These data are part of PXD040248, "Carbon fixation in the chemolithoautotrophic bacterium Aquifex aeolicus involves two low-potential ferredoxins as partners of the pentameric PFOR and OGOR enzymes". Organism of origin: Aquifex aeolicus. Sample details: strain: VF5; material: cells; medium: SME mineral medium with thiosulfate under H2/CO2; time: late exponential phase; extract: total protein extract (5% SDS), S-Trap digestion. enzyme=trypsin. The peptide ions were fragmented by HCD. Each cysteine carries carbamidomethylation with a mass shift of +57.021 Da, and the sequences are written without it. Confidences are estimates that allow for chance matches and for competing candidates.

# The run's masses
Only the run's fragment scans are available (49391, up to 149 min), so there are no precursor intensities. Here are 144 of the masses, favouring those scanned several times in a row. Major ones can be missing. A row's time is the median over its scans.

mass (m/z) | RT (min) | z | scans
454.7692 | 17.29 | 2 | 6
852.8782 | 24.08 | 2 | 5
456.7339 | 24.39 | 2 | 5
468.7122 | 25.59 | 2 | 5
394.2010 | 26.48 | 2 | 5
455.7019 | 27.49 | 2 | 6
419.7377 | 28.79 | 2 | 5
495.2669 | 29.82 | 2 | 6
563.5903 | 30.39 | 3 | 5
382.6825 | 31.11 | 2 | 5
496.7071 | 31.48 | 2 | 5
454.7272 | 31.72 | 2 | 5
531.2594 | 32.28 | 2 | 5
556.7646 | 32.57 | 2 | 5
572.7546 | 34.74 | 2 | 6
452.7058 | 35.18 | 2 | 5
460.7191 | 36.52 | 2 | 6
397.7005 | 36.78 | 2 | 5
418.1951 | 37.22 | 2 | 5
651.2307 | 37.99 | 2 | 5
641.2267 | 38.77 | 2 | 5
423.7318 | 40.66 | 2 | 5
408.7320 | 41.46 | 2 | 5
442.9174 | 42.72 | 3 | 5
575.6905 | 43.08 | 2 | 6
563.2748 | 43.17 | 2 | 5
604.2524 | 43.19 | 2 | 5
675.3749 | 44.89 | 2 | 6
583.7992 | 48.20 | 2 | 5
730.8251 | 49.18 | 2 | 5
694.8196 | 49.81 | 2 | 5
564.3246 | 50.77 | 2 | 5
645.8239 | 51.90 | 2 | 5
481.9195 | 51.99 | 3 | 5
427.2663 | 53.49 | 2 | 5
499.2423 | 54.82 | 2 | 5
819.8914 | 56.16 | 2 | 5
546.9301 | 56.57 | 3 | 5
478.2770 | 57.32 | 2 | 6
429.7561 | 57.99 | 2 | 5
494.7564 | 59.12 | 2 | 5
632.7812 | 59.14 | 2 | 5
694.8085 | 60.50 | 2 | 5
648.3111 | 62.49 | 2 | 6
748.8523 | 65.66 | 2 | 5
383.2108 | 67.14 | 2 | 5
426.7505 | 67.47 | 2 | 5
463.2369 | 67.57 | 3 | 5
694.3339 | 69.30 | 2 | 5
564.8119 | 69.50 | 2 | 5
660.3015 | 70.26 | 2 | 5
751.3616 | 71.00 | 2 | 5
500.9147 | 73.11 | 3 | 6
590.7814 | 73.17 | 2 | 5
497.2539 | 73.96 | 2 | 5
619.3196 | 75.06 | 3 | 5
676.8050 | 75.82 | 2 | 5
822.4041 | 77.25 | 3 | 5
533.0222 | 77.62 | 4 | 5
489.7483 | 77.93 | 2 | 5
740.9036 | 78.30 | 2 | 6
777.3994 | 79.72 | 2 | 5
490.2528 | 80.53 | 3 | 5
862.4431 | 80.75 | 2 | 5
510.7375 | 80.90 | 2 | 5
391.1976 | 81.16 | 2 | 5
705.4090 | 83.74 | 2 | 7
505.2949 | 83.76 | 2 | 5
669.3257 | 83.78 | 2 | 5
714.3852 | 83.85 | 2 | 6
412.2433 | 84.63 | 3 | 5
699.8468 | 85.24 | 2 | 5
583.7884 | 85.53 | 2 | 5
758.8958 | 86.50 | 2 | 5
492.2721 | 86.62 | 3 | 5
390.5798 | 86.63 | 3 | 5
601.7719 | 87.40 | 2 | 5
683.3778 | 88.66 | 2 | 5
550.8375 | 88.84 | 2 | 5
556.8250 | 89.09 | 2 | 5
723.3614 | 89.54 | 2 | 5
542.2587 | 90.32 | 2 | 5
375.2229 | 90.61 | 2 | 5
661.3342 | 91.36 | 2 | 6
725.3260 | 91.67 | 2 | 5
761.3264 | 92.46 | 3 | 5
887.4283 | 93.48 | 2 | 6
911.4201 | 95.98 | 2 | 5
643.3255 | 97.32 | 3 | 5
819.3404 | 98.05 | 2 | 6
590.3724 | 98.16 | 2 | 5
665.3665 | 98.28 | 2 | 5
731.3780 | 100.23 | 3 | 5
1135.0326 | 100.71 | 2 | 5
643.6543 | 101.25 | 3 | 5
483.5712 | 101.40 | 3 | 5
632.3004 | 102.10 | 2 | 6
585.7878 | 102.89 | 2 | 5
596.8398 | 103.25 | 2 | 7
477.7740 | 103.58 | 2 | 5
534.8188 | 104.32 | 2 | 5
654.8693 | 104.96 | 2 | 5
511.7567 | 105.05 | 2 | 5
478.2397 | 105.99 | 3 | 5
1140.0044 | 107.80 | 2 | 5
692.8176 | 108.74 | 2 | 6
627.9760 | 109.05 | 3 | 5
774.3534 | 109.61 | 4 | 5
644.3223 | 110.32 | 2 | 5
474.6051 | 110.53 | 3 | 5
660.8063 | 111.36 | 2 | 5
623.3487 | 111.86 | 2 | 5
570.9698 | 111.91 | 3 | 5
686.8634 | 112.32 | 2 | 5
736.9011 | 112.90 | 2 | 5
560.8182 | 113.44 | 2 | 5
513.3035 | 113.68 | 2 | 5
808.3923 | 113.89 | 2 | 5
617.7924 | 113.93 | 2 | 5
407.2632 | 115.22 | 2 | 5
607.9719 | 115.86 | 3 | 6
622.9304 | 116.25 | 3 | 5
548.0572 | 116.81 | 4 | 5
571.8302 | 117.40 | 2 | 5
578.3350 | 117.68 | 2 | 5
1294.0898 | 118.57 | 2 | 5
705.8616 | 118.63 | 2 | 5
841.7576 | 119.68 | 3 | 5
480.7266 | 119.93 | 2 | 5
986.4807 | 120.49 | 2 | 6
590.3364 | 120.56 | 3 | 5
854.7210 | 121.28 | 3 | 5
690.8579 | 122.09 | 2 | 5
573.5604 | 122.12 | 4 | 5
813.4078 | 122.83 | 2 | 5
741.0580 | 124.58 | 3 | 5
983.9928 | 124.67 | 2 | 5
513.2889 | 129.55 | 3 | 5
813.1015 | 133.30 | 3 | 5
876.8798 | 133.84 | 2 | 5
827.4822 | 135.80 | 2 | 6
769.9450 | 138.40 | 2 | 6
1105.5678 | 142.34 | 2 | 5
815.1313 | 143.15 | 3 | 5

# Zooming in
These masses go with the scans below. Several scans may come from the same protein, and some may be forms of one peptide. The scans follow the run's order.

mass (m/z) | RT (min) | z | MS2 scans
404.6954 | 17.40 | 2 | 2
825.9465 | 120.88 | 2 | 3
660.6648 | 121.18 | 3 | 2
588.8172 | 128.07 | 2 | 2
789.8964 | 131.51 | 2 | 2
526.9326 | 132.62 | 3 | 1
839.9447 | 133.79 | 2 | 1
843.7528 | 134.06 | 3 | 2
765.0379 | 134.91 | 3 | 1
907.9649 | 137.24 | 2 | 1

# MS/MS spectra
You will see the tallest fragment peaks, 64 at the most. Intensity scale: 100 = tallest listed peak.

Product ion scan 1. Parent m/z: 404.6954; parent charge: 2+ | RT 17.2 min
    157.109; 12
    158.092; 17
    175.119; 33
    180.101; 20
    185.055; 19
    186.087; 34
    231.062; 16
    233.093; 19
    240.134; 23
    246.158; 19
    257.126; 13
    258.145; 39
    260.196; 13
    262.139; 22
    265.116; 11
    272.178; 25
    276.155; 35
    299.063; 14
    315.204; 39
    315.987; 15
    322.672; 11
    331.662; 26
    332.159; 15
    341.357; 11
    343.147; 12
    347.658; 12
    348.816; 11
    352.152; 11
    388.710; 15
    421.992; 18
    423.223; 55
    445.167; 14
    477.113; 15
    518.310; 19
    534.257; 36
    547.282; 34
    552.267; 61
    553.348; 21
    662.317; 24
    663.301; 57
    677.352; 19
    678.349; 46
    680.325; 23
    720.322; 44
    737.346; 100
Fragment matches: y6 = 737.346 | y4 = 552.267 | y5-NH3 = 663.301 | y3 = 423.223 | y6-NH3 = 720.322 | y2-H2O = 258.145 | y4-H2O = 534.257 | y2 = 276.155 | int(GQ) = 186.087 | y5-H2O++ = 331.662 | y5-H2O = 662.317 | y5 = 680.325 | int(GQ-CO) = 158.092 | b3 = 257.126
Candidate sequences:
  AGQEFEK - near certain
Source protein: Uncharacterized protein (aq_390, O66711)

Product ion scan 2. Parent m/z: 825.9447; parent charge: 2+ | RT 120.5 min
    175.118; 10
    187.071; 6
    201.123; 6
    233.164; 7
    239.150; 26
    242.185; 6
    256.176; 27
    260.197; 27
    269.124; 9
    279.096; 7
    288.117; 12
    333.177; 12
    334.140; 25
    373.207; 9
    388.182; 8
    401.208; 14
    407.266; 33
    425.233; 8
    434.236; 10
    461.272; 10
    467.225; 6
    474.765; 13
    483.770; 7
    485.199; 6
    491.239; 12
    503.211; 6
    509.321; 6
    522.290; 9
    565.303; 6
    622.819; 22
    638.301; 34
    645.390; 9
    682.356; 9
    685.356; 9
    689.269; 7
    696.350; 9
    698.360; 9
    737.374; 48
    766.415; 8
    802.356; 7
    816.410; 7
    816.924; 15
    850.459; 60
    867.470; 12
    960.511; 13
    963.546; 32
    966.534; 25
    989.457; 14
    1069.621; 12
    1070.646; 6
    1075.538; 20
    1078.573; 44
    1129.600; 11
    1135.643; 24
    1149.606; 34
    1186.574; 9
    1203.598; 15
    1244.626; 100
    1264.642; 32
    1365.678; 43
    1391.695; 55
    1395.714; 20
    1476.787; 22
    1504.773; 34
Fragment matches: b11 = 1244.626 | b12 = 1391.695 | b13 = 1504.773 | y3 = 407.266 | b2 = 256.176 | y2 = 260.197 | b2-NH3 = 239.150 | b9 = 966.534 | a13 = 1476.787 | b11++ = 622.819 | y12 = 1395.714 | b9-H2O++ = 474.765 | b8 = 867.470 | b10 = 1129.600 | b8++ = 434.236 | y4 = 522.290 | b12++ = 696.350 | y12++ = 698.360 | y5 = 685.356 | b7 = 766.415 | b8-H2O++ = 425.233 | int(YD) = 279.096 | b9++ = 483.770 | b5 = 509.321 | y2-H2O = 242.185 | b10++ = 565.303 | int(TV) = 201.123
Candidate sequences:
  VRPGVEQTVYDFIK - near certain
Source protein: Uncharacterized protein (aq_390, O66711)
Probable co-eluting peptide: ASQTDADIIVFCGVR, charge 2, m/z 826.41; its peaks: y1 = 175.118 | b4 = 388.182 | y4 = 491.239 | b5 = 503.211 | b7 = 689.269 | y6 = 737.374 | b8 = 802.356 | y7 = 850.459 | y8 = 963.546 | y9 = 1078.573 | y10 = 1149.606 | y11 = 1264.642 | y12 = 1365.678

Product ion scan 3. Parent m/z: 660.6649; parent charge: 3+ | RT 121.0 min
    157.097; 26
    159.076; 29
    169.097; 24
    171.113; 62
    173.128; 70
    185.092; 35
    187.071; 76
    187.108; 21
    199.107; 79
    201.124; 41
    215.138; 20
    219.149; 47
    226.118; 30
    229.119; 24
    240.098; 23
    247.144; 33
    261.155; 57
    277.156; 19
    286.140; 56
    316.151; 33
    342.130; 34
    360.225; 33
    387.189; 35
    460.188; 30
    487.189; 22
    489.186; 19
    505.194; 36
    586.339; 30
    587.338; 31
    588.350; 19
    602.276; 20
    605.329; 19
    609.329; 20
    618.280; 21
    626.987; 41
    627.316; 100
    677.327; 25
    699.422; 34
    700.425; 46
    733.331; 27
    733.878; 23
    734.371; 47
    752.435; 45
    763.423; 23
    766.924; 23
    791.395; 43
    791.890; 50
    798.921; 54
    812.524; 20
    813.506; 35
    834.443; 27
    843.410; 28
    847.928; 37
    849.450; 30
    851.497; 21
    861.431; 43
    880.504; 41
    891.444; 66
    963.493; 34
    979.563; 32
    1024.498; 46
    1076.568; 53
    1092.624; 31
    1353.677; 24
Fragment matches: b2 = 199.107 | y15++ = 891.444 | a2 = 171.113 | y2 = 261.155 | b3 = 286.140 | y13++ 13C = 791.890 | y8 = 1024.498 | y13++ = 791.395 | y7 = 861.431 | y16+++ = 626.987 | y14++ = 847.928 | int(KEE) = 387.189 | y3 = 360.225 | int(SLD) = 316.151 | b8 = 843.410 | y6 = 733.331 | y11++ = 677.327 | y11 = 1353.677 | y12++ = 733.878 | b6-H2O = 609.329
Candidate sequences:
  TPSLDLTDIYKEEDVNK - near certain
Source protein: Uncharacterized protein (aq_390, O66711)

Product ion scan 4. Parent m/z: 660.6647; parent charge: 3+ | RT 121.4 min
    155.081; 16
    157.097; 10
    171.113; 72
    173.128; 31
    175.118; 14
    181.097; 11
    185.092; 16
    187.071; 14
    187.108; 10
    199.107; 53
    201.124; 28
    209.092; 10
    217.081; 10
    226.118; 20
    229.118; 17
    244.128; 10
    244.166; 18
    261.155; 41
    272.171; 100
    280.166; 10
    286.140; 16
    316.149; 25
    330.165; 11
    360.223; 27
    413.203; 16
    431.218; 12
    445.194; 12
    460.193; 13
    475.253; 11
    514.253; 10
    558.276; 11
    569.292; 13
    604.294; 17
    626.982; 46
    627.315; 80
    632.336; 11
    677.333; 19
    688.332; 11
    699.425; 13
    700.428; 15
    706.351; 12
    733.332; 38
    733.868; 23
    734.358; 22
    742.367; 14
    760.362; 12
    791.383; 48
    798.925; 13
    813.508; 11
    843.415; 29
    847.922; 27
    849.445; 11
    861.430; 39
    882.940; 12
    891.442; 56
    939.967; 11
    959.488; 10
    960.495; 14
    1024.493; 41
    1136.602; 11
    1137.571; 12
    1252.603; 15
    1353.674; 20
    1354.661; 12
The same precursor as scan 3 and at about the same time. Recurring here: scan 3's y7, y8, y11++, y12++, y13++, y14++, y15++ and y16+++.
Fragment matches: y16+++ 13C = 627.315 | a2 = 171.113 | y15++ = 891.442 | b2 = 199.107 | y13++ = 791.383 | y16+++ = 626.982 | y2 = 261.155 | y8 = 1024.493 | y7 = 861.430 | y6 = 733.332 | int(SL-CO) = 173.128 | b8 = 843.415 | int(SL) = 201.124 | y3 = 360.223 | y14++ = 847.922 | int(SLD) = 316.149 | y12++ = 733.868 | y11++ = 677.333 | y5 = 604.294 | int(LD) = 229.118 | int(PSLD) = 413.203 | int(PS) = 185.092 | b3 = 286.140 | y10 = 1252.603 | y9++ = 569.292 | int(DLTD) = 445.194 | y7++ = 431.218 | y9 = 1137.571 | y16++ = 939.967 | int(DLT) = 330.165 | y4 = 475.253 | b2-H2O = 181.097 | int(PS-CO) = 157.097 | y2-NH3 = 244.128 | b5 = 514.253 | int(TD) = 217.081
Candidate sequences:
  TPSLDLTDIYKEEDVNK - near certain
Source protein: Uncharacterized protein (aq_390, O66711)

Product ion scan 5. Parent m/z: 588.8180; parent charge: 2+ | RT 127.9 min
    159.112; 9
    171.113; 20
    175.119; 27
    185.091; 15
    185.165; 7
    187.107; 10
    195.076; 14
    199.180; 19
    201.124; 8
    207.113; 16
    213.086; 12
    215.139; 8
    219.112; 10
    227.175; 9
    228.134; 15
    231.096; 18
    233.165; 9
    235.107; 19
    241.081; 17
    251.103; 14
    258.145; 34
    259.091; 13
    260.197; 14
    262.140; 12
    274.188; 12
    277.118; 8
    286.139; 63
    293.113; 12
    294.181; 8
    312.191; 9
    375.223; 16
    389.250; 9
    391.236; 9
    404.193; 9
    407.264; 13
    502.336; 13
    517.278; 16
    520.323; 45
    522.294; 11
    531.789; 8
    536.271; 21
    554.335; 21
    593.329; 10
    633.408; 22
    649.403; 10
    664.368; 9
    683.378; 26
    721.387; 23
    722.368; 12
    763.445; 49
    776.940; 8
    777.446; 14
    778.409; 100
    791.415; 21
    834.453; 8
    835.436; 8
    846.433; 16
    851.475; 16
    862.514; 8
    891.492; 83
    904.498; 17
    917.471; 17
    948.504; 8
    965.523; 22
Fragment matches: y8 = 778.409 | y9 = 891.492 | b3 = 286.139 | a3 = 258.145 | y7 = 721.387 | y3 = 375.223 | int(LGG) = 228.134 | y2 = 262.140 | y4 = 522.294 | y5 = 593.329 | y6 = 664.368
Candidate sequences:
  DGILGGAAFLDK - near certain
Source protein: Uncharacterized protein (aq_390, O66711)

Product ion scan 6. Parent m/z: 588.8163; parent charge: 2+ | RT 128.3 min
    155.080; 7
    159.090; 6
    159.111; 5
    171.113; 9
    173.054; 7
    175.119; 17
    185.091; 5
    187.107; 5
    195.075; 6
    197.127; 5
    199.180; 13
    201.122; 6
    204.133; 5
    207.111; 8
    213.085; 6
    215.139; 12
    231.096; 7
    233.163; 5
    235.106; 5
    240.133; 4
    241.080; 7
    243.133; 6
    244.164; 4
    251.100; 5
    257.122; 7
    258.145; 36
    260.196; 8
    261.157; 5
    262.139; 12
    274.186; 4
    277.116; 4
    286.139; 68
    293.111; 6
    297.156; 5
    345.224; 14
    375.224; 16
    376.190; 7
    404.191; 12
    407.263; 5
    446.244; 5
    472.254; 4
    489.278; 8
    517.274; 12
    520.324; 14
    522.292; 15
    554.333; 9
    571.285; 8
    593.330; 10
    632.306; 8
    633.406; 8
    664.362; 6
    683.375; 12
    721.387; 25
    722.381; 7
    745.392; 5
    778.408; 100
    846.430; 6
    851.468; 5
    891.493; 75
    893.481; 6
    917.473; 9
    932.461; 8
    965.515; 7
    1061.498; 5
The same precursor as scan 5 and at about the same time. The peaks in common include that scan's y2, y3, y4, y5, y6, y7, y8 and y9.
Fragment matches: y8 = 778.408 | y9 = 891.493 | b3 = 286.139 | a3 = 258.145 | y7 = 721.387 | y3 = 375.224 | y4 = 522.292 | y2 = 262.139 | y5 = 593.330 | int(GI) = 171.113 | int(GGAA) = 257.122 | b2 = 173.054 | y6 = 664.362 | int(FL) = 261.157 | int(FL-CO) = 233.163
Candidate sequences:
  DGILGGAAFLDK - near certain
Source protein: Uncharacterized protein (aq_390, O66711)

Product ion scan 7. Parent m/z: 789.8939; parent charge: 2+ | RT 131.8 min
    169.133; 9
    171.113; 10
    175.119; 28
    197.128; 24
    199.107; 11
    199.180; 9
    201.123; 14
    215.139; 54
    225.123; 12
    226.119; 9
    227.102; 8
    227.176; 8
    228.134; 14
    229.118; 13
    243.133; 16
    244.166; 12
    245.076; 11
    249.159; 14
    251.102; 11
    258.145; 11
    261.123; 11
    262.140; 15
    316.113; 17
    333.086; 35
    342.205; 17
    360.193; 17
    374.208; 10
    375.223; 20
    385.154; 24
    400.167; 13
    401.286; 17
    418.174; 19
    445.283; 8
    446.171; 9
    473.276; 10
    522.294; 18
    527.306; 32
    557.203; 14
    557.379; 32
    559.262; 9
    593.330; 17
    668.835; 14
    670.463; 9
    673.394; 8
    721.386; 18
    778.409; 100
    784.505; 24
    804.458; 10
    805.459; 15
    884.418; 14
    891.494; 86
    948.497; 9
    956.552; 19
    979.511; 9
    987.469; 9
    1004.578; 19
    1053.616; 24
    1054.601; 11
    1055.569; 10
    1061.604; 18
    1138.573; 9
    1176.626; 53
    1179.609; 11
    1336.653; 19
Against scan 5, this peptide measures about 402.15 Da heavier. Shared peaks include scan 5's y2, y3, y4, y5, y7, y8 and y9.
Fragment matches: y8 = 778.409 | y9 = 891.494 | a2 = 215.139 | y12 = 1176.626 | int(CDG) = 333.086 | b3-H2O = 385.154 | y3 = 375.223 | y13 = 1336.653 | y10 = 1004.578 | y11 = 1061.604 | y7 = 721.386 | y4 = 522.294 | y5 = 593.330 | b2 = 243.133 | y2 = 262.140 | y13++ = 668.835 | b5-H2O = 557.203 | int(LD-CO) = 201.123 | int(LGG) = 228.134 | int(LD) = 229.118 | b2-H2O = 225.123 | int(GI) = 171.113 | int(IL-CO) = 199.180 | int(ICDG) = 446.171 | int(IL) = 227.176
Candidate sequences:
  EICDGILGGAAFLDK - near certain
Source protein: Uncharacterized protein (aq_390, O66711)

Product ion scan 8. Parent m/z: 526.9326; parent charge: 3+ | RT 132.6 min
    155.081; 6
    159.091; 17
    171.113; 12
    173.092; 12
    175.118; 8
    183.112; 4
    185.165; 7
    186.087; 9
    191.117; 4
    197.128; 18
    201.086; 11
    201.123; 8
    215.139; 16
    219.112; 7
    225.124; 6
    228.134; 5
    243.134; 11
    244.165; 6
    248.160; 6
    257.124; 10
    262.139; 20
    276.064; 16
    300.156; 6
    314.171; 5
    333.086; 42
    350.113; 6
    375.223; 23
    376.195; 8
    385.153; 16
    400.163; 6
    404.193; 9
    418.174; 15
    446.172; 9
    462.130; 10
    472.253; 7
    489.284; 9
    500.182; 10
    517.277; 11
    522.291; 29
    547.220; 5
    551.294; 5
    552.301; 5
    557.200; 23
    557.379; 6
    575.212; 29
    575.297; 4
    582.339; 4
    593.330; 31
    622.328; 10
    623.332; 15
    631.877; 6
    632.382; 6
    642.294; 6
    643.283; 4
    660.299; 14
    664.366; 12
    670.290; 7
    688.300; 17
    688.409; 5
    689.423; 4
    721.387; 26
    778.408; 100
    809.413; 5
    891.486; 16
Same neutral mass as scan 7, in a different charge state. The peaks in common include that scan's b2, y2, y3, y4, y5, y7, y8 and y9.
Fragment matches: y8 = 778.408 | int(CDG) = 333.086 | y5 = 593.330 | b5 = 575.212 | y4 = 522.291 | y7 = 721.387 | b5-H2O = 557.200 | y3 = 375.223 | y2 = 262.139 | b6 = 688.300 | b3-H2O = 385.153 | y9 = 891.486 | a2 = 215.139 | int(CD) = 276.064 | a6 = 660.299 | int(GI) = 171.113 | y6 = 664.366 | b2 = 243.134 | b4-H2O = 500.182 | int(GGAA) = 257.124 | int(GGA) = 186.087 | int(ICDG) = 446.172 | int(AF) = 219.112 | b6-H2O = 670.290 | b2-H2O = 225.124 | a5 = 547.220 | int(LGG) = 228.134 | int(AF-CO) = 191.117
Candidate sequences:
  EICDGILGGAAFLDK - near certain
Source protein: Uncharacterized protein (aq_390, O66711)

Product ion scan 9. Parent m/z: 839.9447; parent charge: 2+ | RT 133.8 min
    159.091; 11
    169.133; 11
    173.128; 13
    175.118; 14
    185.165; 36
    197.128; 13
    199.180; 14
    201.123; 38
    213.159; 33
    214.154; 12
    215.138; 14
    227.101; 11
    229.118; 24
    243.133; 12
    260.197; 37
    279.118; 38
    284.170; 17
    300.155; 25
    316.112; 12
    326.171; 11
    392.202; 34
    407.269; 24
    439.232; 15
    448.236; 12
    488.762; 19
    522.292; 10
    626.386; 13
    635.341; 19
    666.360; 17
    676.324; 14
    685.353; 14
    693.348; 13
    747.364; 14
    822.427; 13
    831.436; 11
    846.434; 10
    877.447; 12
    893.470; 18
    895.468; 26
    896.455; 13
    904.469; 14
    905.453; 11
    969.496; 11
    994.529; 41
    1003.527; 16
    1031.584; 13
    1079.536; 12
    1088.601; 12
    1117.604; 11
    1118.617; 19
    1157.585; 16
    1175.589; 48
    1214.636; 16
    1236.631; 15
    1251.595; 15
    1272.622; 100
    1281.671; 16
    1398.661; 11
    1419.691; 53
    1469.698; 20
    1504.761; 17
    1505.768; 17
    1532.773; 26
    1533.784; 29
Relative to scan 2, the neutral mass is about 28.00 Da heavier. Recurring here: scan 2's y2, y3, y4 and y5. Shifted by that mass, divided by the ion's charge: scan 2's b2 to 284.170, b8 to 895.468, b8++ to 448.236, b9 to 994.529, b10 to 1157.585.
Fragment matches: b11 = 1272.622 | b12 = 1419.691 | b9 = 994.529 | y2 = 260.197 | y13-H2O = 1533.784 | b8 = 895.468 | b13 = 1532.773 | y3 = 407.269 | b9-H2O++ = 488.762 | b2 = 284.170 | b6 = 666.360 | b10 = 1157.585 | b8-H2O++ = 439.232 | y5 = 685.353 | b8-H2O = 877.447 | b8++ = 448.236 | precursor-NH3++ = 831.436 | y4 = 522.292
Candidate sequences:
  (+27.99)-VRPGVEQTVYDFIK - toss-up
Source protein: Uncharacterized protein (aq_390, O66711), if the peptide is right

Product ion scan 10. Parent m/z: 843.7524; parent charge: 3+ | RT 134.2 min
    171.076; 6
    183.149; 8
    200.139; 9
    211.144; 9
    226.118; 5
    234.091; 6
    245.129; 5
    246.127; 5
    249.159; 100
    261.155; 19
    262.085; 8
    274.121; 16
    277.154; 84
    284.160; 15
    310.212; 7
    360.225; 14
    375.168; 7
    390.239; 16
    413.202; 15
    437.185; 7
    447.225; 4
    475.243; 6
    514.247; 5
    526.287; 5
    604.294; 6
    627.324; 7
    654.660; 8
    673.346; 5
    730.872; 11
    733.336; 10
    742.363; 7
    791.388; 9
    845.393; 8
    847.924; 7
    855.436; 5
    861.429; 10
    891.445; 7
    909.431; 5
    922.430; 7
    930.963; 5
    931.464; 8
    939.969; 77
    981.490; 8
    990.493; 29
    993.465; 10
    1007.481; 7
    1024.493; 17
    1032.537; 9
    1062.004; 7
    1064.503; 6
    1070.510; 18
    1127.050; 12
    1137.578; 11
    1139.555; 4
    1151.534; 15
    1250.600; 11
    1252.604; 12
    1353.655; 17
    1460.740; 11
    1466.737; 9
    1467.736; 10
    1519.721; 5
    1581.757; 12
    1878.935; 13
Against scan 3, the neutral mass is about 549.26 Da heavier. The peaks in common include that scan's y3, y6, y7, y8, y11, y13++, y14++ and y15++.
Fragment matches: a2 = 249.159 | b2 = 277.154 | y16++ = 939.969 | y17++ = 990.493 | y2 = 261.155 | y18++ = 1070.510 | y11 = 1353.655 | y8 = 1024.493 | b3 = 390.239 | int(LC) = 274.121 | int(PSLD) = 413.202 | y3 = 360.225 | y16 = 1878.935 | y13 = 1581.757 | y19++ = 1127.050 | y10 = 1252.604 | y9 = 1137.578 | y7 = 861.429 | y6 = 733.336 | y12 13C = 1467.736 | y12 = 1466.737 | y13++ = 791.388 | int(CT) = 262.085 | y16-NH3++ = 931.464 | y17-H2O++ = 981.490 | int(LCT) = 375.168 | y18-NH3++ = 1062.004 | int(YLC) = 437.185 | y15++ = 891.445 | y14++ = 847.924 | int(CT-CO) = 234.091 | y5 = 604.294 | y16-H2O++ = 930.963 | int(PSLDL) = 526.287 | int(LC-CO) = 246.127
Candidate sequences:
  IYLCTPSLDLTDIYKEEDVNK - near certain
Source protein: Uncharacterized protein (aq_390, O66711)

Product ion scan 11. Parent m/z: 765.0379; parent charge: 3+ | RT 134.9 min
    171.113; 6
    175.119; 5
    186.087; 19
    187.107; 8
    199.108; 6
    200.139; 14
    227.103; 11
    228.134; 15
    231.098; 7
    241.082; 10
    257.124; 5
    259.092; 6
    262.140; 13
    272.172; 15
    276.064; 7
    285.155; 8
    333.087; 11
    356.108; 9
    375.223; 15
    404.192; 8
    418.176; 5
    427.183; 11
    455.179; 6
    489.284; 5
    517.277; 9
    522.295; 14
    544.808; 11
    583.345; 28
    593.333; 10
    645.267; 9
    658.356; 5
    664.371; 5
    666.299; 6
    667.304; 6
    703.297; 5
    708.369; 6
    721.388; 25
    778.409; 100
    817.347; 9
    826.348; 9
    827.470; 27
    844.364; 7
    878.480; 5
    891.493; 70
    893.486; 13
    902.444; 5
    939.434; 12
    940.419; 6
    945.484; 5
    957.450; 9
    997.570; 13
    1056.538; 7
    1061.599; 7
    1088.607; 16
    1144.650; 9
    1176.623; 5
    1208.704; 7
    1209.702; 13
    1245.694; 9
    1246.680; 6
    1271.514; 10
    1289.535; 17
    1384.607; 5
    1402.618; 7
Against scan 8, the neutral mass is about 714.32 Da heavier. The peaks in common include scan 8's y2, y3, y4, y5, y6, y7, y8 and y9. Shifted by that mass: scan 8's b2 to 957.450 (b8 here), b5 to 1289.535 (b11 here), b6 to 1402.618 (b12 here).
Fragment matches: y8 = 778.409 | y9 = 891.493 | y7 = 721.388 | b11 = 1289.535 | int(LGG) = 228.134 | y3 = 375.223 | y4 = 522.295 | y2 = 262.140 | b8-H2O = 939.434 | int(CDG) = 333.087 | b11-H2O = 1271.514 | b2-H2O = 241.082 | y5 = 593.333 | b3-H2O = 356.108 | b7-H2O = 826.348 | b11++ = 645.267 | b8 = 957.450 | a2 = 231.098 | b12 = 1402.618 | int(CD) = 276.064 | y11 = 1061.599 | b7 = 844.364 | b2 = 259.092 | int(GI) = 171.113 | b4-H2O = 455.179 | b8-NH3 = 940.419 | y12 = 1176.623 | b12-H2O = 1384.607 | y6 = 664.371 | y17-NH3++ = 902.444 | int(GGAA) = 257.124
Candidate sequences:
  EEDVNKEICDGILGGAAFLDK - near certain
Source protein: Uncharacterized protein (aq_390, O66711)
Probable co-eluting peptide: ANVTFGLPFPPEIK, charge 2, m/z 765.42; its peaks: b2 = 186.087 | b3 = 285.155 | y5 = 583.345 | y7 = 827.470 | y9 = 997.570 | y11 = 1245.694

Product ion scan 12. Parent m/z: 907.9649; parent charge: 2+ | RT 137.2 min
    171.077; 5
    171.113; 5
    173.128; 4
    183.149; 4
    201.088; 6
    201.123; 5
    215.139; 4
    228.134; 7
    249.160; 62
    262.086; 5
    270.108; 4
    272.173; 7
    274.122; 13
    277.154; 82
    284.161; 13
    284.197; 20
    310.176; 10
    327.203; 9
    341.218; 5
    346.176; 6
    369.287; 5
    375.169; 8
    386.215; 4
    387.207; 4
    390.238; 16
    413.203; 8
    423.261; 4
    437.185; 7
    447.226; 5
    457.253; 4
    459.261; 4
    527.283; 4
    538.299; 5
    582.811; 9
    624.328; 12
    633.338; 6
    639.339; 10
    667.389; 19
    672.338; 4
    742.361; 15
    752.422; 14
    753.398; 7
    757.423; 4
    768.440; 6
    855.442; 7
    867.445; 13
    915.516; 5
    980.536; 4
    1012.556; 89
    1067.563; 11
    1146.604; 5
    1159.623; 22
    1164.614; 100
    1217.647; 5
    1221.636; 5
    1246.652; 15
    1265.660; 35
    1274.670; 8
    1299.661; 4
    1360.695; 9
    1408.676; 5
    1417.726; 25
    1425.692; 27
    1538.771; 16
Relative to scan 10, this peptide measures about 714.32 Da lighter. Recurring here: that scan's b2 and b3. Moved by the same mass: scan 10's y8 to 310.176 (y2 here), y9 to 423.261 (y3 here), y11 to 639.339 (y5 here), y12 to 752.422 (y6 here), y13 to 867.445 (y7 here).
Fragment matches: y10 = 1164.614 | b2 = 277.154 | a2 = 249.160 | y11 = 1265.660 | y12 = 1425.692 | y13 = 1538.771 | b3 = 390.238 | y6 = 752.422 | y7 = 867.445 | int(LC) = 274.122 | y11-H2O++ = 624.328 | y9 = 1067.563 | y5 = 639.339 | y2 = 310.176 | y10++ = 582.811 | int(LCT) = 375.169 | int(PSLD) = 413.203 | int(YLC) = 437.185 | y11++ = 633.338 | y12-NH3 = 1408.676 | y10-H2O = 1146.604 | int(SL) = 201.123 | int(CT) = 262.086 | y8 = 980.536 | y3 = 423.261 | int(SL-CO) = 173.128 | int(LT) = 215.139
Candidate sequences:
  IYLCTPSLDLTDIYK - near certain
Source protein: Uncharacterized protein (aq_390, O66711)
Probable co-eluting peptide: LGIIGNSFPFTPIANPR, charge 2, m/z 907.50; its peaks: b2 = 171.113 | y2 = 272.173 | b3 = 284.197 | y3 = 386.215 | y4 = 457.253 | y6 = 667.389 | y7 = 768.440 | y9 = 1012.556 | y10 = 1159.623 | y11 = 1246.652 | y12 = 1360.695 | y13 = 1417.726

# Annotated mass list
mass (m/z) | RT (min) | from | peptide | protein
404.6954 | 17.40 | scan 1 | AGQEFEK | Uncharacterized protein (O66711)
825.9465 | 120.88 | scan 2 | VRPGVEQTVYDFIK | Uncharacterized protein (O66711)
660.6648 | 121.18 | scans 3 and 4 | TPSLDLTDIYKEEDVNK | Uncharacterized protein (O66711)
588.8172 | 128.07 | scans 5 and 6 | DGILGGAAFLDK | Uncharacterized protein (O66711)
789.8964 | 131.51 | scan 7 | EICDGILGGAAFLDK | Uncharacterized protein (O66711)
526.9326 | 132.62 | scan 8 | EICDGILGGAAFLDK | Uncharacterized protein (O66711)
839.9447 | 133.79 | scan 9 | (+27.99)-VRPGVEQTVYDFIK (uncertain) | Uncharacterized protein (O66711), if the peptide is right
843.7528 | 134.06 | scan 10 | IYLCTPSLDLTDIYKEEDVNK | Uncharacterized protein (O66711)
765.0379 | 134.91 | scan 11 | EEDVNKEICDGILGGAAFLDK | Uncharacterized protein (O66711)
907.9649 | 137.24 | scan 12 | IYLCTPSLDLTDIYK | Uncharacterized protein (O66711)

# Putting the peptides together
- Scans 1, 2, 3, 4, 5, 6, 7, 8, 10, 11 and 12: 8 peptides of Uncharacterized protein (aq_390, O66711). These scans cover residues 2-8, 73-86 and 95-130 of its 141 residues. Scan 9 may belong here too.